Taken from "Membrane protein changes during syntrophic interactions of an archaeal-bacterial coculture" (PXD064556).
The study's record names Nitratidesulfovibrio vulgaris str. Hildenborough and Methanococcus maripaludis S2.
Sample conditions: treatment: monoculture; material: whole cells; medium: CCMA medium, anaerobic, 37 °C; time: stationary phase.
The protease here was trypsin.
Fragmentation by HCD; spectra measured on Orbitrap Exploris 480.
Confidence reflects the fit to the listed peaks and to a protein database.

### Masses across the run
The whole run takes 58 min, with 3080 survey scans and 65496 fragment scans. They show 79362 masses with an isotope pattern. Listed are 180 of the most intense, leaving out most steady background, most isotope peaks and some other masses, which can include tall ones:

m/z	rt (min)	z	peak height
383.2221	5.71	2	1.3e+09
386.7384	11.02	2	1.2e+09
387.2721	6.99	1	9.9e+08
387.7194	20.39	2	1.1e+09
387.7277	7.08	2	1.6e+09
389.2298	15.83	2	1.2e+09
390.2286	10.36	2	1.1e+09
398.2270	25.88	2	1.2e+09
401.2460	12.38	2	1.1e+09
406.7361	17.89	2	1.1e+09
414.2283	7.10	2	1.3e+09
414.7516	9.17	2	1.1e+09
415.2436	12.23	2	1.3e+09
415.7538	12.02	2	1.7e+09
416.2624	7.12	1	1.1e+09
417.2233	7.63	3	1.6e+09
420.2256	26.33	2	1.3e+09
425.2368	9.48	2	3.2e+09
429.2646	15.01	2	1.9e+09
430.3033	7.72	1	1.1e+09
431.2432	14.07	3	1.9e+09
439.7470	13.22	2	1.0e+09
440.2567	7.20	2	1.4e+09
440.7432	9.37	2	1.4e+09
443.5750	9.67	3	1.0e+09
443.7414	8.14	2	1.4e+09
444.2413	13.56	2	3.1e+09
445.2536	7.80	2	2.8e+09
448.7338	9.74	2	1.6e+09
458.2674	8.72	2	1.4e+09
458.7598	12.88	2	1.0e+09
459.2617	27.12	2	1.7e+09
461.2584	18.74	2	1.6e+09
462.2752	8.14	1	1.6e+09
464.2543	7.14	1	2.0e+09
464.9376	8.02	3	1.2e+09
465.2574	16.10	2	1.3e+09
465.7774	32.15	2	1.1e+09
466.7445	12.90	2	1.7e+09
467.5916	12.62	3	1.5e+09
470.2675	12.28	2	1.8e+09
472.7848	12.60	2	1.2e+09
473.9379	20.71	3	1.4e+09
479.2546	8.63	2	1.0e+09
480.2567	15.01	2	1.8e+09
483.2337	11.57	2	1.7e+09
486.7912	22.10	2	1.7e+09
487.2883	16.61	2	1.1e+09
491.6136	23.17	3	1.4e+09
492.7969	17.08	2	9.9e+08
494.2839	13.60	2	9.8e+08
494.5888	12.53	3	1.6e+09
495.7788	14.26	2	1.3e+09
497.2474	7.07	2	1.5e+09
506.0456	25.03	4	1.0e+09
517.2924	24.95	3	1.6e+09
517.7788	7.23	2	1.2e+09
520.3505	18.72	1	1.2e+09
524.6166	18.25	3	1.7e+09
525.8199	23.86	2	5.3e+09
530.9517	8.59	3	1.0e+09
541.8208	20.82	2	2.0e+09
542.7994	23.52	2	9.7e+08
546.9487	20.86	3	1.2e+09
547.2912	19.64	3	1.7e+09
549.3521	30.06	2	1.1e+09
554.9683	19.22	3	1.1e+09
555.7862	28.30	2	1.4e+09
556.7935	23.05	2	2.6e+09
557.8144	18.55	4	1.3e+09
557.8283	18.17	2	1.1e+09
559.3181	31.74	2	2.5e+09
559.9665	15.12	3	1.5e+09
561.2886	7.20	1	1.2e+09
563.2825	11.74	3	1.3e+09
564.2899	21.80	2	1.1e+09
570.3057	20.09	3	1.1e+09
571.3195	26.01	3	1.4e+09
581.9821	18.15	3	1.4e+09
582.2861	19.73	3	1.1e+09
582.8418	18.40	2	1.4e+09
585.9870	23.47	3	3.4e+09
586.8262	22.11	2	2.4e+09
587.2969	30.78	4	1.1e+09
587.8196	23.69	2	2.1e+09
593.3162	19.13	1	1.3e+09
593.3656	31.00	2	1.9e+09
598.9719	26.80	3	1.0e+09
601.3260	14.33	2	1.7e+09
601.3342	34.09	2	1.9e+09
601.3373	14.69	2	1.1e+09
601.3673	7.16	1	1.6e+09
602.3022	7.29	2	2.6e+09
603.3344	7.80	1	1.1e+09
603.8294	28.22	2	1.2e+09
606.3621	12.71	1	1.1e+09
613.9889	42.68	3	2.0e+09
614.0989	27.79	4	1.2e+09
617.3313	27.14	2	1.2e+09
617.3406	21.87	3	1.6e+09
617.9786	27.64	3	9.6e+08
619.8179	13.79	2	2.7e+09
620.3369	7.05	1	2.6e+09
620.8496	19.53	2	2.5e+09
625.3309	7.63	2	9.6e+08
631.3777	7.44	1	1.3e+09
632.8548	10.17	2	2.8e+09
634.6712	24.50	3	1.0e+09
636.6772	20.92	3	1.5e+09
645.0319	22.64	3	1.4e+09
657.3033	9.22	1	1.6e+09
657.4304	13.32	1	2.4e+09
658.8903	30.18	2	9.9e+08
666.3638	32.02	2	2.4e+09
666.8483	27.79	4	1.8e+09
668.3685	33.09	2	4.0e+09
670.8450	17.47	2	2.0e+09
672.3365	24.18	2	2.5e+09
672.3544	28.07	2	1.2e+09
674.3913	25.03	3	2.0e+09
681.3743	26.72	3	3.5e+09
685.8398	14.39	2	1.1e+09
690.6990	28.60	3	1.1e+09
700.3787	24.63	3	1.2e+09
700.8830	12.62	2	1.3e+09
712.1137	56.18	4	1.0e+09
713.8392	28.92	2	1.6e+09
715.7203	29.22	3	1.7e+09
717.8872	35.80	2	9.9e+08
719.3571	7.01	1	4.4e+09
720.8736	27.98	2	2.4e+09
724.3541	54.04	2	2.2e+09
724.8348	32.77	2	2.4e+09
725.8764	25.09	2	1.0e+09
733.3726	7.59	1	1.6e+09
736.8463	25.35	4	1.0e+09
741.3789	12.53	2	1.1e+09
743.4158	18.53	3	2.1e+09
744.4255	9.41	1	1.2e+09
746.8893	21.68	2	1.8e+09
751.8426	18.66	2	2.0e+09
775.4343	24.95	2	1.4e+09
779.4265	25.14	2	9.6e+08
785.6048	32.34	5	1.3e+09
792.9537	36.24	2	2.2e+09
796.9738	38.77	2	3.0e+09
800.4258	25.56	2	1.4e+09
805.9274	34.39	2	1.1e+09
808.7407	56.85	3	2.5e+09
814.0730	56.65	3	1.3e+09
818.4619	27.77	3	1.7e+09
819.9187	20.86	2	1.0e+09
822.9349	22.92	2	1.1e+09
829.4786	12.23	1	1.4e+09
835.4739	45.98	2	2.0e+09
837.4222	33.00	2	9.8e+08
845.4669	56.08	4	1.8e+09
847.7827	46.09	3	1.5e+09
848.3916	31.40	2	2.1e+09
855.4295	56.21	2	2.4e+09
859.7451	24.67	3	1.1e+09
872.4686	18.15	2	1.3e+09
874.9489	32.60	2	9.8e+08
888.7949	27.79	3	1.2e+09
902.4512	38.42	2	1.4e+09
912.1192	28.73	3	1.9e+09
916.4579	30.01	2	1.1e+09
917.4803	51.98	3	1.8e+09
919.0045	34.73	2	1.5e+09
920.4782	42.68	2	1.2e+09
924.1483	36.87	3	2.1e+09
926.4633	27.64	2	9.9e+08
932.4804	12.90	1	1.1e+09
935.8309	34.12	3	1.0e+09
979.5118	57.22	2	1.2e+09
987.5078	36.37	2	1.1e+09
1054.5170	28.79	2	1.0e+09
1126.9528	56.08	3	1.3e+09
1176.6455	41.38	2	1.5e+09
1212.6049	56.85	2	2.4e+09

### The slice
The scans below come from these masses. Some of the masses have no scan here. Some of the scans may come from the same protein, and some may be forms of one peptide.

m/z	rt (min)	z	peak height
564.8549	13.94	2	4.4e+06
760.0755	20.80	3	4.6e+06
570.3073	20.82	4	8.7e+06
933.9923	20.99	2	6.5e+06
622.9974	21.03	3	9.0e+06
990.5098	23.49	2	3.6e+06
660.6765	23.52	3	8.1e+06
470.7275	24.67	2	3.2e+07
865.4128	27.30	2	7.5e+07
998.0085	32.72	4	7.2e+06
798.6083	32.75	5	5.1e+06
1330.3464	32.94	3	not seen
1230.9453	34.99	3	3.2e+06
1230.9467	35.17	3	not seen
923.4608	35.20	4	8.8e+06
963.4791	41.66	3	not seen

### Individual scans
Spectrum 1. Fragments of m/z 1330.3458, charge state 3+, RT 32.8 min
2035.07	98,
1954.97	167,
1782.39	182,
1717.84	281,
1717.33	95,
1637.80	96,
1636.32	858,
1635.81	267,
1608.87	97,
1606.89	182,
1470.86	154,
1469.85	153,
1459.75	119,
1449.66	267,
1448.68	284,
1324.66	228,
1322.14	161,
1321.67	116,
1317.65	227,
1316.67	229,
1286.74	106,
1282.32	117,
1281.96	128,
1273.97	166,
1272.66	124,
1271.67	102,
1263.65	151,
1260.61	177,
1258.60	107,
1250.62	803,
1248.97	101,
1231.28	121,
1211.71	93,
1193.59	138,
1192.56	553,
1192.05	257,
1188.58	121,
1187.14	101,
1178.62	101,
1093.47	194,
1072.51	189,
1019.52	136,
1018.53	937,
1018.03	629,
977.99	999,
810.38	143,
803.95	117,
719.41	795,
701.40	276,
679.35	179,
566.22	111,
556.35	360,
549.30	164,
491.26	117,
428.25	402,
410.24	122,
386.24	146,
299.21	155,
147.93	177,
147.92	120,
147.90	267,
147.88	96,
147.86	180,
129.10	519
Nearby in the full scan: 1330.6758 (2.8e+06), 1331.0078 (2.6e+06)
Ions assigned: y5 491.26; y7 +ST 679.35; y8 +M 810.38; y10 +YV 1072.51; y12 +AD 1258.60; y18 1954.97; y18++ 977.99; y22++ 1192.05; y23++ +H 1260.61; y30++ 1635.81; y31++ +Y 1717.33; b3 +AVK 299.21; b4 +E 428.25; b5 +K 556.35; b6 +Y 719.41; b13 1469.85; b14 +H 1606.89; b14++ 803.95; b18 2035.07; b18++ 1018.03; b21++ +PKL 1187.14; y1-H2O 129.10; b4-H2O 410.24; b6-H2O 701.40; b21-NH3++ 1178.62; precursor-NH3+++ 1324.66; int(KEK) 386.24; int(KEKY) 549.30; b18++ iso1 1018.53; b13 iso1 1470.86; y30++ iso1 1636.32; y31++ iso1 1717.84
Top candidate: AVKEKYPNAELLIHPESDPKLQETADYVMSTGGMVK [0.90]

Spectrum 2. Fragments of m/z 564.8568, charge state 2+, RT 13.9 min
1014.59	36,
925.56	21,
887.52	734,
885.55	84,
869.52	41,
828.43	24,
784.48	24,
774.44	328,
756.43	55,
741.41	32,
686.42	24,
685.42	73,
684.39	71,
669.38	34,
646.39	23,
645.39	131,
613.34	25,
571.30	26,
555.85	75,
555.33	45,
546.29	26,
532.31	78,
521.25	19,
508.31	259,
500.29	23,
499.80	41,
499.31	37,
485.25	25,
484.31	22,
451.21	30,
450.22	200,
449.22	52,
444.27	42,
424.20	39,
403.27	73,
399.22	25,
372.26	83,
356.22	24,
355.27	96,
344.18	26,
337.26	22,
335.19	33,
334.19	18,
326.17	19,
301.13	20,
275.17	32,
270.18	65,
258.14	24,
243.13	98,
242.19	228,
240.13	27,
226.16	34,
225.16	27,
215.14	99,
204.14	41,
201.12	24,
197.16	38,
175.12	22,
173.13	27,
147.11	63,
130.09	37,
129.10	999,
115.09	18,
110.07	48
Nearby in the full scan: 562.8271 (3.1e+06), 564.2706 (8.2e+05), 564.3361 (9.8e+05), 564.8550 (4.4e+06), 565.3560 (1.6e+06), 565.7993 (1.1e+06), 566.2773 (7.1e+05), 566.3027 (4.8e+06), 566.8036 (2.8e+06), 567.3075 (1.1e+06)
Ions assigned: y1 +K 147.11; y2 +G 204.14; y3 +A 275.17; y4 +K 403.27; y5 +E 532.31; y6 +L 645.39; y7 +E 774.44; y8 +I 887.52; y8++ 444.27; y9++ +K 508.31; b2 +LK 242.19; b3 +I 355.27; y1-H2O 129.10; y1-NH3 130.09; y3-NH3 258.14; y7-H2O 756.43; y8-H2O 869.52; y9-H2O++ 499.31; y9-NH3++ 499.80; b2-NH3 225.16; b3-H2O 337.26; precursor-H2O++ 555.85; int(IE-CO) 215.14; int(IE) 243.13; int(IEL) 356.22
Top candidate: LKIELEKAGK [0.99]

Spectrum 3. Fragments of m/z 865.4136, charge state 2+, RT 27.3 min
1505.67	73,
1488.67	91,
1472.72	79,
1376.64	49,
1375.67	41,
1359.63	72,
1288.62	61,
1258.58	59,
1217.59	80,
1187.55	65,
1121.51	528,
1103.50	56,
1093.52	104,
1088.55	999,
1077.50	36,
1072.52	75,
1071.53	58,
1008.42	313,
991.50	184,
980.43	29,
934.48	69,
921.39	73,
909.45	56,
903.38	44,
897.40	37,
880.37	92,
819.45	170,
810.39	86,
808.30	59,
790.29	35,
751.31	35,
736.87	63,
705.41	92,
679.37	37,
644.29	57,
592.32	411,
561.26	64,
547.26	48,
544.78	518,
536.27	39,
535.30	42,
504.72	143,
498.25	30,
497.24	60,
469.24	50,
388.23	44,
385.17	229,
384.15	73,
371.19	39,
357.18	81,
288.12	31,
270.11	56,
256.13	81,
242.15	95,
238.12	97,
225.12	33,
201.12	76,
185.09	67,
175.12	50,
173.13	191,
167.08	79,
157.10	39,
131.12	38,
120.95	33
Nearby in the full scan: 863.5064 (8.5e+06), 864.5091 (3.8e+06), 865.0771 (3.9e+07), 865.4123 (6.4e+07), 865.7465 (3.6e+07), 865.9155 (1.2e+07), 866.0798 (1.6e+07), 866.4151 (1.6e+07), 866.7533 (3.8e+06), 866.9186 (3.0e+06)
Relative to scan 1, this peptide measures about 2259.20 Da lighter. Shared peaks include that scan's y8, y10 and y12.
Ions assigned: y6 592.32; y8 +MS 810.39; y9 +V 909.45; y10 +Y 1072.52; y11 +D 1187.55; y12 +A 1258.58; y13 +T 1359.63; y14 +E 1488.67; b2 +LQ 242.15; b3 +E 371.19; b2-NH3 225.12
Top candidate: LQETADYVMSTGGMVK [0.99]
Looks chimeric with: TVEM(+15.99)HHEQLPSAEPGDNIGFNVR [z=3] - y1 175.12; b2 201.12; y3 388.23; y4 535.30; y6 705.41; y7 819.45; b7 880.37; y8 934.48; y9 991.50; b8 1008.42; y10 1088.55; b9 1121.51; y11 1217.59; y13 1375.67; y14 1472.72; b13 1505.67

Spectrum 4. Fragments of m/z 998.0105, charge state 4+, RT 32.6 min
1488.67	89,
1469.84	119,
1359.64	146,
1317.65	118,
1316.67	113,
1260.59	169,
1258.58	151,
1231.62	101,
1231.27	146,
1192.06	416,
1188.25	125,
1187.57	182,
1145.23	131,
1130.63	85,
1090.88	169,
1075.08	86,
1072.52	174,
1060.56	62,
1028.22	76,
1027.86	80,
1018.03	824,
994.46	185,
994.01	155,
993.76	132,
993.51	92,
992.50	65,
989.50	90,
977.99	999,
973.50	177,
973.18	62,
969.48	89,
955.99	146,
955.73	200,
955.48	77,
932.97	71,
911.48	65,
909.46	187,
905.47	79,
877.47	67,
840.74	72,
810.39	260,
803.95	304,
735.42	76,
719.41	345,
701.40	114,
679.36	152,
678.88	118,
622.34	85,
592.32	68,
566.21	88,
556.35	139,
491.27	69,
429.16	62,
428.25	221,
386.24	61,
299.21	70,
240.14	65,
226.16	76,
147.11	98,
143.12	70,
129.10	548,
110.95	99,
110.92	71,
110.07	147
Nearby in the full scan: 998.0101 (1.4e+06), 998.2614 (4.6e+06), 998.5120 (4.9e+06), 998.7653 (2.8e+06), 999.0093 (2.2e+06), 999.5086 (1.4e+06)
The same neutral mass as scan 1, at another charge and at about the same time. Recurring here: scan 1's b18++, y5, y8, y10, y12, y18++, y22++ and y23++.
Ions assigned: y1 +K 147.11; y5 491.27; y6 +T 592.32; y8 +MS 810.39; y9 +V 909.46; y10 +Y 1072.52; y12 +AD 1258.58; y13 +T 1359.64; y14 +E 1488.67; y18++ 977.99; y22++ 1192.06; y23++ +H 1260.59; y23+++ 840.74; y30+++ 1090.88; y31+++ +Y 1145.23; y34++++ +KEK 955.48; b3 +AVK 299.21; b4 +E 428.25; b5 +K 556.35; b6 +Y 719.41; b11++ 622.34; b12++ +L 678.88; b13 +I 1469.84; b13++ 735.42; b14++ +H 803.95; b18++ 1018.03; b23+++ 877.47; b26+++ +TAD 973.18; b28+++ +YV 1060.56; y1-H2O 129.10; y18-NH3++ 969.48; b6-H2O 701.40; a2 143.12; precursor-H2O++++ 993.51; precursor-NH3++++ 993.76; int(PK) 226.16; int(KEK) 386.24; int(PESD) 429.16; immonium H 110.07; y34++++ iso1 955.73; y34++++ iso2 955.99; b26+++ iso1 973.50; precursor-NH3++++ iso1 994.01
Top candidate: AVKEKYPNAELLIHPESDPKLQETADYVMSTGGMVK [0.99]

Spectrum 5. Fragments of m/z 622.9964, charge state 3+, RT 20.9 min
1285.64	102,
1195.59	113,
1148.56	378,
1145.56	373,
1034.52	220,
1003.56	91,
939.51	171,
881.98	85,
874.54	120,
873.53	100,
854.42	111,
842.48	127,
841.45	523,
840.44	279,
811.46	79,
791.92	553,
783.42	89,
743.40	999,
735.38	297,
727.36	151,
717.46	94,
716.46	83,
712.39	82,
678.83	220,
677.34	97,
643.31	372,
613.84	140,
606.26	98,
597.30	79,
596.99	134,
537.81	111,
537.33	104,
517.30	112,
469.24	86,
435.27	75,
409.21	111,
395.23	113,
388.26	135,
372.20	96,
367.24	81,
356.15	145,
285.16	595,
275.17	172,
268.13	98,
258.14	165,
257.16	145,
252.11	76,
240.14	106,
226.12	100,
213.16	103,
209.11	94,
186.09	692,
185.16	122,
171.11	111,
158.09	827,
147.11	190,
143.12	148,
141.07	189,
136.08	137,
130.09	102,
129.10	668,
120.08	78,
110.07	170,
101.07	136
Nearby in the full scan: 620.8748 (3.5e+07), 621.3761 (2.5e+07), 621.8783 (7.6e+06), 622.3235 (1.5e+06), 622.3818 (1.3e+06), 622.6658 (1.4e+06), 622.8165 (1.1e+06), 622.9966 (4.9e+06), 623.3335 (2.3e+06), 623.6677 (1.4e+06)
Ions assigned: y1 +K 147.11; y2 +Q 275.17; y3 +I 388.26; y4 +E 517.30; y6 +PE 743.40; y6++ 372.20; y8 +YQ 1034.52; y9 +N 1148.56; y10 +H 1285.64; y10++ 643.31; y11++ +A 678.83; y12++ +L 735.38; y13++ +I 791.92; y14++ +V 841.45; b2 +NA 186.09; b3 +V 285.16; y1-H2O 129.10; y1-NH3 130.09; y2-NH3 258.14; y7-NH3 854.42; b3-NH3 268.13; a2 158.09; a3 257.16; int(AV-CO) 143.12; int(AV) 171.11; int(VI-CO) 185.16; int(AH) 209.11; int(VI) 213.16; int(QP) 226.12; int(HN) 252.11; int(PEE) 356.15; int(ILAH) 435.27; immonium Q 101.07; immonium H 110.07; immonium Y 136.08
Top candidate: NAVILAHNYQPEEIQK [0.99]

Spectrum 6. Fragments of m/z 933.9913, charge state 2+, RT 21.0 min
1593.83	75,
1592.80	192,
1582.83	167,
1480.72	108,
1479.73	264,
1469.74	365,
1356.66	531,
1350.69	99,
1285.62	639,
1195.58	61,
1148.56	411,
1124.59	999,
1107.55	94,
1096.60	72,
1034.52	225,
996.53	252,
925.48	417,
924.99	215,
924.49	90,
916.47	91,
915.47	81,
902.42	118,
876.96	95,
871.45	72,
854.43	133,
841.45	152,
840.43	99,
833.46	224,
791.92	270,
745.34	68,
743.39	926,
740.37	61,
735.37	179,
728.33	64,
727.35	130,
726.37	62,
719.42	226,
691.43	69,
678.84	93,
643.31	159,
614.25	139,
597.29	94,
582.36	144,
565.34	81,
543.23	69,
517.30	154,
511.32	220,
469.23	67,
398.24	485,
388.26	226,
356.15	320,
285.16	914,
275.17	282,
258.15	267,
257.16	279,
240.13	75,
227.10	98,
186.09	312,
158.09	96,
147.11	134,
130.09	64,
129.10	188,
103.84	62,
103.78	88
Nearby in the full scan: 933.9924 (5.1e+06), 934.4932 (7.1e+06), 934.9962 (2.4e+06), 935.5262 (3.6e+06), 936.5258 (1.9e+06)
The same neutral mass as scan 5, in a different charge state and at about the same time. The peaks in common include scan 5's y8, y9, y10, y10++, y11++, y12++, y13++ and y14++.
Ions assigned: y1 +K 147.11; y2 +Q 275.17; y3 +I 388.26; y4 +E 517.30; y6 +PE 743.39; y7 +Q 871.45; y8 +Y 1034.52; y9 +N 1148.56; y10 +H 1285.62; y10++ 643.31; y11 +A 1356.66; y11++ 678.84; y12 +L 1469.74; y12++ 735.37; y13 +I 1582.83; y13++ 791.92; y14++ +V 841.45; y15++ +A 876.96; b2 +NA 186.09; b3 +V 285.16; b4 +I 398.24; b5 +L 511.32; b6 +A 582.36; b7 +H 719.42; b8 +N 833.46; b9 +Y 996.53; b10 +Q 1124.59; b12 +PE 1350.69; b13 +E 1479.73; b13++ 740.37; b14 +I 1592.80; y1-H2O 129.10; y1-NH3 130.09; y2-NH3 258.15; y6-NH3 726.37; y7-NH3 854.43; b6-NH3 565.34; b10-NH3 1107.55; a2 158.09; a3 257.16; a7 691.43; a10 1096.60; precursor-H2O++ 924.99; precursor-NH3++ 925.48; int(PE) 227.10; int(PEE) 356.15; int(PEEI) 469.23; int(HNYQ) 543.23; int(PEEIQ) 597.29
Top candidate: NAVILAHNYQPEEIQK [0.99]

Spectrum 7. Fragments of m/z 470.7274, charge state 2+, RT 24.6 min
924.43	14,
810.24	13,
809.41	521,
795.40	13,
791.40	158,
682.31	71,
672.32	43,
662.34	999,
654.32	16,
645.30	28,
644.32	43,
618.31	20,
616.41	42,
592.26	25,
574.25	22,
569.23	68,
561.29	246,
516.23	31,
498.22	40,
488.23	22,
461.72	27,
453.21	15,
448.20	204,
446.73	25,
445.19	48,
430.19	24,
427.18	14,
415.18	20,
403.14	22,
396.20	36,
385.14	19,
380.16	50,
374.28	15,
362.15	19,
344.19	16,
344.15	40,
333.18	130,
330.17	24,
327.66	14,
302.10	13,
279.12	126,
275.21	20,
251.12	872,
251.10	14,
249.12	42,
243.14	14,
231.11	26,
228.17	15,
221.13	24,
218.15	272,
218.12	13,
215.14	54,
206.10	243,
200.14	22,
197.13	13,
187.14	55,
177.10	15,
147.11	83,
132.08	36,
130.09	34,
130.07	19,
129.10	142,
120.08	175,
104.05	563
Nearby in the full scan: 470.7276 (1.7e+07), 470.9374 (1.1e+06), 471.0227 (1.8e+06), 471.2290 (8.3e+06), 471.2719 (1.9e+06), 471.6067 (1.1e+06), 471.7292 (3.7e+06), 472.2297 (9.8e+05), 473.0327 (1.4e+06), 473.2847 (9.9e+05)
Ions assigned: y1 +K 147.11; y2 +A 218.15; y3 +D 333.18; y4 +D 448.20; y5 +L 561.29; y6 +T 662.34; y7 +F 809.41; b2 +MF 279.12; b3 +T 380.16; y1-H2O 129.10; y1-NH3 130.09; y2-H2O 200.14; y4-H2O 430.19; y6-H2O 644.32; y7-H2O 791.40; y7-H2O++ 396.20; b3-H2O 362.15; a2 251.12; precursor-H2O++ 461.72; int(TL-CO) 187.14; int(TL-H2O) 197.13; int(TL) 215.14; int(FT-CO) 221.13; int(FT-H2O) 231.11; int(FT) 249.12; int(DDA) 302.10; int(TLD) 330.17; int(LDD) 344.15; int(LDDA) 415.18; int(TLDD) 445.19; immonium M 104.05; immonium F 120.08
Top candidate: MFTLDDAK [0.75]; or MFTIDDAK [0.25]

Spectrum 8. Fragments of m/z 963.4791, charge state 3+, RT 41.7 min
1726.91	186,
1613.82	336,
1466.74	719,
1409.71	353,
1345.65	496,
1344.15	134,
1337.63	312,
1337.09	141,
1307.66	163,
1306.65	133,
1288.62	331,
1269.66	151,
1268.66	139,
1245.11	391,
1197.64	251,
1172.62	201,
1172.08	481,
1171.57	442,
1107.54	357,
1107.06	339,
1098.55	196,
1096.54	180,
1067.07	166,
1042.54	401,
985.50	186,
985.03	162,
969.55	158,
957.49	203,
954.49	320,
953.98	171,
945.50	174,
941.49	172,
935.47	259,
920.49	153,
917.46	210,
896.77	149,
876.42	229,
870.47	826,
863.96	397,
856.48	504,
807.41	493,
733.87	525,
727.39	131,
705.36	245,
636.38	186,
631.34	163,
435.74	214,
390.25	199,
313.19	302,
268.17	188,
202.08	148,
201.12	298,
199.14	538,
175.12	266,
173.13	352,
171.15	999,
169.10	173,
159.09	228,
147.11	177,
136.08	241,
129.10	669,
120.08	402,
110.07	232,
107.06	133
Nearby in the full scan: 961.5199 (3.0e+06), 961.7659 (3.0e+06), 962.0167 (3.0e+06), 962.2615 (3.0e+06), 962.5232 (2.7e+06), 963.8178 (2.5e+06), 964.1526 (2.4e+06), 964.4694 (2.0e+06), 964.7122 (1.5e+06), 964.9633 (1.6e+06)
Ions assigned: y1 +R 175.12; y3 +SK 390.25; y5 +FV 636.38; y7 +GY 856.48; y8 +L 969.55; y10 +NN 1197.64; y12 +PD 1409.71; y12++ 705.36; y13 +G 1466.74; y13++ 733.87; y14 +F 1613.82; y14++ 807.41; y15 +L 1726.91; y15++ 863.96; y16++ +I 920.49; y17++ +E 985.03; y18++ +D 1042.54; y19++ +E 1107.06; y20++ +E 1171.57; y21++ +F 1245.11; y22++ +S 1288.62; y23++ +N 1345.65; b2 +VV 199.14; b3 +N 313.19; y19-NH3++ 1098.55; a2 171.15; int(NS) 202.08; immonium F 120.08; immonium Y 136.08
Top candidate: VVNSFEEDEILFGPDNNLGYFVSKR [0.99]

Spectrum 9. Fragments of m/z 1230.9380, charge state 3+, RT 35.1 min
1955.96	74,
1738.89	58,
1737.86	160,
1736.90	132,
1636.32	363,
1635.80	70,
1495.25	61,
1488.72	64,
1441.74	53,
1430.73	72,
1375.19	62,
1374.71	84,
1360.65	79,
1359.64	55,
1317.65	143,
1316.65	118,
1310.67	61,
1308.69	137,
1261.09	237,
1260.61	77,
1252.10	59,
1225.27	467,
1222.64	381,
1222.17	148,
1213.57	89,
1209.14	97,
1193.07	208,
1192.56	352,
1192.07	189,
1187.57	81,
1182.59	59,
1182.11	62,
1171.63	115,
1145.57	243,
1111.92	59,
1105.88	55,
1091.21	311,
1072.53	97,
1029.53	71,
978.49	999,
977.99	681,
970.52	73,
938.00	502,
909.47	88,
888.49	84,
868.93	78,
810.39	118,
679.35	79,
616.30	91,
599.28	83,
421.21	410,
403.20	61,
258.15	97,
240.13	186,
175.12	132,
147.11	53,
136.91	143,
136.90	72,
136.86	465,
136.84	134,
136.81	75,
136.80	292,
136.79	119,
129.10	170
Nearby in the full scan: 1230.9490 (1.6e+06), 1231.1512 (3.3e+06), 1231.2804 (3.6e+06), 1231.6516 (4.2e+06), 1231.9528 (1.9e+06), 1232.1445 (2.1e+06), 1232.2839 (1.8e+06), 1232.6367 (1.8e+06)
Against scan 4, the neutral mass is about 298.22 Da lighter. Shared peaks include that scan's y1, y8, y9, y10, y13, y18++, y22++ and y23++. Moved by the same mass, divided by the ion's charge: that scan's b13 to 1171.63 (b10 here), b18++ to 868.93 (b15++ here).
Ions assigned: y1 +K 147.11; y7 679.35; y8 +M 810.39; y9 +V 909.47; y10 +Y 1072.53; y13 +TAD 1359.64; y18++ 977.99; y22++ 1192.07; y23++ +H 1260.61; y30++ 1635.80; b2 +EK 258.15; b3 +Y 421.21; b10 1171.63; b11 +H 1308.69; b15++ 868.93; y1-H2O 129.10; b2-H2O 240.13; b3-H2O 403.20; b18-NH3++ 1029.53; precursor-NH3+++ 1225.27; y18++ iso1 978.49; y13 iso1 1360.65
Top candidate: EKYPNAELLIHPESDPKLQETADYVMSTGGMVK [0.90]

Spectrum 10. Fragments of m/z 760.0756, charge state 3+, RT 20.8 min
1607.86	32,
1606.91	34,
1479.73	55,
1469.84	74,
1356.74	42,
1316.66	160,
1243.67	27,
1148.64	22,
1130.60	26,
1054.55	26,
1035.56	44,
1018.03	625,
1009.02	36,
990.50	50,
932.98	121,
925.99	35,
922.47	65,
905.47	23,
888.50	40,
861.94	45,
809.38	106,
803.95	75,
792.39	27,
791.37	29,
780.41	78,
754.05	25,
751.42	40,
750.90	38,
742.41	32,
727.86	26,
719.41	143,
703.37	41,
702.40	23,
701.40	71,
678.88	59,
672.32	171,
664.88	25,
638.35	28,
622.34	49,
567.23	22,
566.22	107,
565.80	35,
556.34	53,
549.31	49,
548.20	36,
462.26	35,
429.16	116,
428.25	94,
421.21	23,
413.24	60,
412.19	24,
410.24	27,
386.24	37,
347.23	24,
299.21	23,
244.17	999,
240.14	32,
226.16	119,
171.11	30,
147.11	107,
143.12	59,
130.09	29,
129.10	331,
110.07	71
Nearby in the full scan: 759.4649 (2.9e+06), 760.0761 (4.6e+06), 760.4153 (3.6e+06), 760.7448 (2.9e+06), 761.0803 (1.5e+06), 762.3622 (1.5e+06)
Compared with scan 4, the neutral mass is about 1710.81 Da lighter. Shared peaks include scan 4's b5, b6, b11++, b12++, b13, b14++, b18++ and y1.
Ions assigned: y1 +K 147.11; y2 +P 244.17; y6 672.32; y7 +H 809.38; y8 +I 922.47; y9 +L 1035.56; y10 +L 1148.64; y14++ 780.41; y15++ +Y 861.94; y16++ +K 925.99; y17++ +E 990.50; y18++ +K 1054.55; y18+++ 703.37; b2 +AV 171.11; b3 +K 299.21; b4 +E 428.25; b5 +K 556.34; b6 +Y 719.41; b10 1130.60; b10++ 565.80; b11 +L 1243.67; b11++ 622.34; b12 +L 1356.74; b12++ 678.88; b13 +I 1469.84; b14 +H 1606.91; b14++ 803.95; b18++ 1018.03; y1-H2O 129.10; y1-NH3 130.09; y2-H2O 226.16; y7-H2O 791.37; b4-H2O 410.24; b6-H2O 701.40; b18-H2O++ 1009.02; a2 143.12; int(KEK) 386.24; int(PNAE) 412.19; int(EKY) 421.21; int(PESD) 429.16; int(KEKY) 549.31; int(PNAELL) 638.35; immonium H 110.07
Top candidate: AVKEKYPNAELLIHPESDPK [0.99]

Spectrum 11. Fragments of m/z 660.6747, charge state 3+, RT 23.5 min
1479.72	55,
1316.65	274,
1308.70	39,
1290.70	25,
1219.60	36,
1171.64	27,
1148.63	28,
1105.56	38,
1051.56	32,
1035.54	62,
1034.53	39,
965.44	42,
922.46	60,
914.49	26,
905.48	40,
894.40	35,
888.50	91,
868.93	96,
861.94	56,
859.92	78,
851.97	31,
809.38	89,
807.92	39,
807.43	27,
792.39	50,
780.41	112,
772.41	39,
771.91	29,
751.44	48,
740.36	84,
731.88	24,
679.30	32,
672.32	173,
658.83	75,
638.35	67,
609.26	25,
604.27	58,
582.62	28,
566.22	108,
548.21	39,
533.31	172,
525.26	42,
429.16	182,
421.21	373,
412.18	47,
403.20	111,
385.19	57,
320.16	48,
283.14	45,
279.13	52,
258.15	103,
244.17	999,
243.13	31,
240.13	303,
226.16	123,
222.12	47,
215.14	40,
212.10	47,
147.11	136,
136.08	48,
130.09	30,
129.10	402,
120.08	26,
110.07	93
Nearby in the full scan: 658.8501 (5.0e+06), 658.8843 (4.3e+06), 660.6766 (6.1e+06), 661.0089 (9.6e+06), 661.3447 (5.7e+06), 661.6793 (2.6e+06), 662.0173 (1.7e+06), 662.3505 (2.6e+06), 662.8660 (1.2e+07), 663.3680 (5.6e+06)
Against scan 10, the neutral mass is about 298.20 Da lighter. Shared peaks include scan 10's y2, y6, y7, y8, y9, y10, y14++ and y15++. Shifted by that mass, divided by the ion's charge: that scan's b5 to 258.15 (b2 here), b6 to 421.21 (b3 here), b13 to 1171.64 (b10 here), b14 to 1308.70 (b11 here), b18++ to 868.93 (b15++ here).
Ions assigned: y1 +K 147.11; y2 +P 244.17; y6 672.32; y7 +H 809.38; y8 +I 922.46; y9 +L 1035.54; y10 +L 1148.63; y13++ +NAE 731.88; y14++ +P 780.41; y15++ +Y 861.94; b2 +EK 258.15; b3 +Y 421.21; b10 1171.64; b11 +H 1308.70; b15++ 868.93; y1-H2O 129.10; y1-NH3 130.09; y2-H2O 226.16; y5-H2O++ 279.13; b2-H2O 240.13; b3-H2O 403.20; b11-H2O 1290.70; b15-H2O++ 859.92; int(PN) 212.10; int(EL-CO) 215.14; int(EL) 243.13; int(PNA) 283.14; int(PNAE) 412.18; int(PESD) 429.16; int(PNAEL) 525.26; int(PNAELL) 638.35; immonium H 110.07; immonium Y 136.08
Top candidate: EKYPNAELLIHPESDPK [0.99]

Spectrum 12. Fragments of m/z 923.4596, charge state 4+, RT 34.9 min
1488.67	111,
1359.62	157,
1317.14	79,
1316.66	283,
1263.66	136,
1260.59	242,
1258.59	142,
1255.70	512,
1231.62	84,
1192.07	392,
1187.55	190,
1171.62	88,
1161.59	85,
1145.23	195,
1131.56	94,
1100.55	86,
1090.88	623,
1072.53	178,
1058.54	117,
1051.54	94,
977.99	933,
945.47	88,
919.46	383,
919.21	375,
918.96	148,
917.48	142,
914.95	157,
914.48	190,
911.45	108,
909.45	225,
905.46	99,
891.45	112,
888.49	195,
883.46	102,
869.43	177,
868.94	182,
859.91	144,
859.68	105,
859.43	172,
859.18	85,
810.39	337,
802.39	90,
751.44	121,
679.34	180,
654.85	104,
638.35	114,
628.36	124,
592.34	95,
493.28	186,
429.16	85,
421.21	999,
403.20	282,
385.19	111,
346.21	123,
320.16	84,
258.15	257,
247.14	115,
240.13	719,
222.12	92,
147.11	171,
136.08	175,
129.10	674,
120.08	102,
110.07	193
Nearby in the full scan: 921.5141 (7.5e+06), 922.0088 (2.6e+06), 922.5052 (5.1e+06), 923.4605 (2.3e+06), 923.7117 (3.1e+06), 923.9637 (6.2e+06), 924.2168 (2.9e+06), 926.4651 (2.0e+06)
Same neutral mass as scan 9, at another charge and at about the same time. The peaks in common include scan 9's y7, y8, y9, y10, y13, y18++, y22++ and y23++.
Ions assigned: y1 +K 147.11; y7 679.34; y8 +M 810.39; y9 +V 909.45; y10 +Y 1072.53; y11 +D 1187.55; y12 +A 1258.59; y13 +T 1359.62; y14 +E 1488.67; y18++ 977.99; y22++ 1192.07; y23++ +H 1260.59; y24++ +I 1317.14; y30+++ 1090.88; y31+++ +Y 1145.23; y31++++ 859.18; b2 +EK 258.15; b3 +Y 421.21; b8 945.47; b10 +LI 1171.62; b11++ +H 654.85; b15++ 868.94; y1-H2O 129.10; y9-H2O 891.45; b2-H2O 240.13; b3-H2O 403.20; a8 917.48; precursor-H2O++++ 918.96; precursor-NH3++++ 919.21; int(PESD) 429.16; int(PNAELL) 638.35; immonium H 110.07; immonium Y 136.08; y31++++ iso1 859.43; y31++++ iso2 859.68; precursor-NH3++++ iso1 919.46
Top candidate: EKYPNAELLIHPESDPKLQETADYVMSTGGMVK [0.99]

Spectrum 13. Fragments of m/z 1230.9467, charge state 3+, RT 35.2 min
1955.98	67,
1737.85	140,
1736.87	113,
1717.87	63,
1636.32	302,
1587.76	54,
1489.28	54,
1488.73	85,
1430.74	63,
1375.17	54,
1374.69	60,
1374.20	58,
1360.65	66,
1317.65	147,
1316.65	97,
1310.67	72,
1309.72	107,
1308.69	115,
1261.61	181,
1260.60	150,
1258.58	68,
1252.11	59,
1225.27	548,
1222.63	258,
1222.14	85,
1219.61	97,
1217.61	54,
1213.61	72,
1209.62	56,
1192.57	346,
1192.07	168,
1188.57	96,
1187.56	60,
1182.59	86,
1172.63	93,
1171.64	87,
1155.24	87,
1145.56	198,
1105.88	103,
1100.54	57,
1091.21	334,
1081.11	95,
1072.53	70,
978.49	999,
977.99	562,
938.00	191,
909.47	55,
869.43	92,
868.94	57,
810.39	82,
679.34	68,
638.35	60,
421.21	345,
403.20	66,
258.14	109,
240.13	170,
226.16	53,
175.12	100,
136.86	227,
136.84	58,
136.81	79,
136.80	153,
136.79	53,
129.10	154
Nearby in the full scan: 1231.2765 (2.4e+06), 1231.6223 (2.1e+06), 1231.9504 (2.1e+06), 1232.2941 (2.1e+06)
Same neutral mass as scan 12, in a different charge state and at about the same time. Recurring here: scan 12's y8, y9, y10, y11, y12, y18++, y22++ and y23++.
Ions assigned: y7 679.34; y8 +M 810.39; y9 +V 909.47; y10 +Y 1072.53; y11 +D 1187.56; y12 +A 1258.58; y18++ 977.99; y22++ 1192.07; y23++ +H 1260.60; b2 +EK 258.14; b3 +Y 421.21; b10 1171.64; b11 +H 1308.69; b15 1736.87; b15++ 868.94; y1-H2O 129.10; b2-H2O 240.13; b3-H2O 403.20; precursor-NH3+++ 1225.27; int(PNAELL) 638.35; y18++ iso1 978.49; y22++ iso1 1192.57
Top candidate: EKYPNAELLIHPESDPKLQETADYVMSTGGMVK [0.90]

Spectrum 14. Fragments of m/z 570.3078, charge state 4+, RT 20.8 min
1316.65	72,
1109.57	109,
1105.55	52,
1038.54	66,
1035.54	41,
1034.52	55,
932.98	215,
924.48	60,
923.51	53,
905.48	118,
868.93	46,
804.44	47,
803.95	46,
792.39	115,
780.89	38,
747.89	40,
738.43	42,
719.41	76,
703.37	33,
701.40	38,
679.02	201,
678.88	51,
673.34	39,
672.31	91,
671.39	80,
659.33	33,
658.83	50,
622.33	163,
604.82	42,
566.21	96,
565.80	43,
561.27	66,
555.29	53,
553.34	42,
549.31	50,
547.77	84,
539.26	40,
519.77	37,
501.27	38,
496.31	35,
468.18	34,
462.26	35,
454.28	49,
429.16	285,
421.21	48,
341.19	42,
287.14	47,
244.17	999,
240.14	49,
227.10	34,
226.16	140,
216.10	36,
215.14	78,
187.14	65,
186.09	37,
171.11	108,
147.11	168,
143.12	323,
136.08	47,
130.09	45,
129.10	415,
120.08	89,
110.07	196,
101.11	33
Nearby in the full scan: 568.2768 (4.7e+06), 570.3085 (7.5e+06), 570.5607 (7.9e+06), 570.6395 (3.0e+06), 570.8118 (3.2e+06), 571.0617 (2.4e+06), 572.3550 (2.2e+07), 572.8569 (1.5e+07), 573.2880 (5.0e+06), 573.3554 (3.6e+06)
Same neutral mass as scan 10, in a different charge state and at about the same time. Recurring here: that scan's b10++, b12++, b14++, y1, y2, y6, y9 and y18+++.
Ions assigned: y1 +K 147.11; y2 +P 244.17; y6 672.31; y9 +LIH 1035.54; y18+++ 703.37; b2 +AV 171.11; b6 719.41; b9++ +PNA 501.27; b10++ +E 565.80; b12++ +LL 678.88; b14++ +IH 803.95; b18+++ 679.02; y1-H2O 129.10; y1-NH3 130.09; y2-H2O 226.16; b6-H2O 701.40; a2 143.12; int(NA) 186.09; int(PE) 227.10; int(EKY) 421.21; int(PESD) 429.16; immonium K 101.11; immonium H 110.07; immonium Y 136.08
Top candidate: AVKEKYPNAELLIHPESDPK [0.90]
Looks chimeric with: ITTNAVADGGANAVLGHK [z=3] - b2 215.14; y3 341.19; y4 454.28; y5 553.34; y7 738.43; y11 1038.54; y12 1109.57

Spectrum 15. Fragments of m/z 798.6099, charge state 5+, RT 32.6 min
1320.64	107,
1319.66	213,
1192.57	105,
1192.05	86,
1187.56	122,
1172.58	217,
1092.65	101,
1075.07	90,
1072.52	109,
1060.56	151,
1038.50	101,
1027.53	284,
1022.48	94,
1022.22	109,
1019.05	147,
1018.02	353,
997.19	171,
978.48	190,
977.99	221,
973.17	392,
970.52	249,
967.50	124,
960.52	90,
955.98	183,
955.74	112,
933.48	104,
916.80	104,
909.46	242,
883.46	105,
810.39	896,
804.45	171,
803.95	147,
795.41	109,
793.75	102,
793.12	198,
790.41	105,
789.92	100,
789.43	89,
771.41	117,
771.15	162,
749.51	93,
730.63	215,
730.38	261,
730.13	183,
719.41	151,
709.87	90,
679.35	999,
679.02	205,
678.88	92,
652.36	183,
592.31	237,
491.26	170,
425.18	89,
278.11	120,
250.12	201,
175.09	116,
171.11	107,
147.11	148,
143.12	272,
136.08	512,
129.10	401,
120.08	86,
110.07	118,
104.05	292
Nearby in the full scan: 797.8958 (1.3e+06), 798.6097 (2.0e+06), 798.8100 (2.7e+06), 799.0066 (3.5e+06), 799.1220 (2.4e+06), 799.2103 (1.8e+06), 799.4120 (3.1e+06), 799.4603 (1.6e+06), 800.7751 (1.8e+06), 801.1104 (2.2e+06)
Same neutral mass as scan 4, in a different charge state and at about the same time. The peaks in common include scan 4's y1, y5, y6, y8, y9, y10, y18++ and y22++.
Ions assigned: y1 +K 147.11; y5 491.26; y6 +T 592.31; y7 +S 679.35; y8 +M 810.39; y9 +V 909.46; y10 +Y 1072.52; y11 +D 1187.56; y18++ 977.99; y22++ 1192.05; b2 +AV 171.11; b6 719.41; b12++ 678.88; b14++ +IH 803.95; b17++ +PES 960.52; b18++ +D 1018.02; b18+++ 679.02; b26+++ 973.17; b27+++ +Y 1027.53; b28+++ +V 1060.56; y1-H2O 129.10; a2 143.12; immonium M 104.05; immonium H 110.07; immonium Y 136.08; b14++ iso1 804.45
Top candidate: AVKEKYPNAELLIHPESDPKLQETADYVMSTGGMVK [0.90]

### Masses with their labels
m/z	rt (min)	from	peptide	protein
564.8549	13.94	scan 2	LKIELEKAGK	nadA
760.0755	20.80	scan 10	AVKEKYPNAELLIHPESDPK	nadA
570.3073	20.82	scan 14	AVKEKYPNAELLIHPESDPK	nadA
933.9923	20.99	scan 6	NAVILAHNYQPEEIQK	nadA
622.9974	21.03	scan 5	NAVILAHNYQPEEIQK	nadA
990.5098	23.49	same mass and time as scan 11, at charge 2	EKYPNAELLIHPESDPK	nadA
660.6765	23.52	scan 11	EKYPNAELLIHPESDPK	nadA
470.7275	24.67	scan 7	MFTLDDAK (I or L uncertain)	nadA
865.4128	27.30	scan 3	LQETADYVMSTGGMVK	nadA
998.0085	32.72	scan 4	AVKEKYPNAELLIHPESDPKLQETADYVMSTGGMVK	nadA
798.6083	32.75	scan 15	AVKEKYPNAELLIHPESDPKLQETADYVMSTGGMVK	nadA
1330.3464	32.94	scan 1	AVKEKYPNAELLIHPESDPKLQETADYVMSTGGMVK	nadA
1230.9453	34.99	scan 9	EKYPNAELLIHPESDPKLQETADYVMSTGGMVK	nadA
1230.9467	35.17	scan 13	EKYPNAELLIHPESDPKLQETADYVMSTGGMVK	nadA
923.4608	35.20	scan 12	EKYPNAELLIHPESDPKLQETADYVMSTGGMVK	nadA
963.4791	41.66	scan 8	VVNSFEEDEILFGPDNNLGYFVSKR	nadA

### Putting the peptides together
- Scans 1, 2, 3, 4, 5, 6, 7, 8, 9, 10, 11, 12, 13, 14 and 15: 9 peptides of Quinolinate synthase (nadA, Q6LXV4). These scans cover residues 15-30, 133-157, 176-219 and 241-250 of its 305 residues.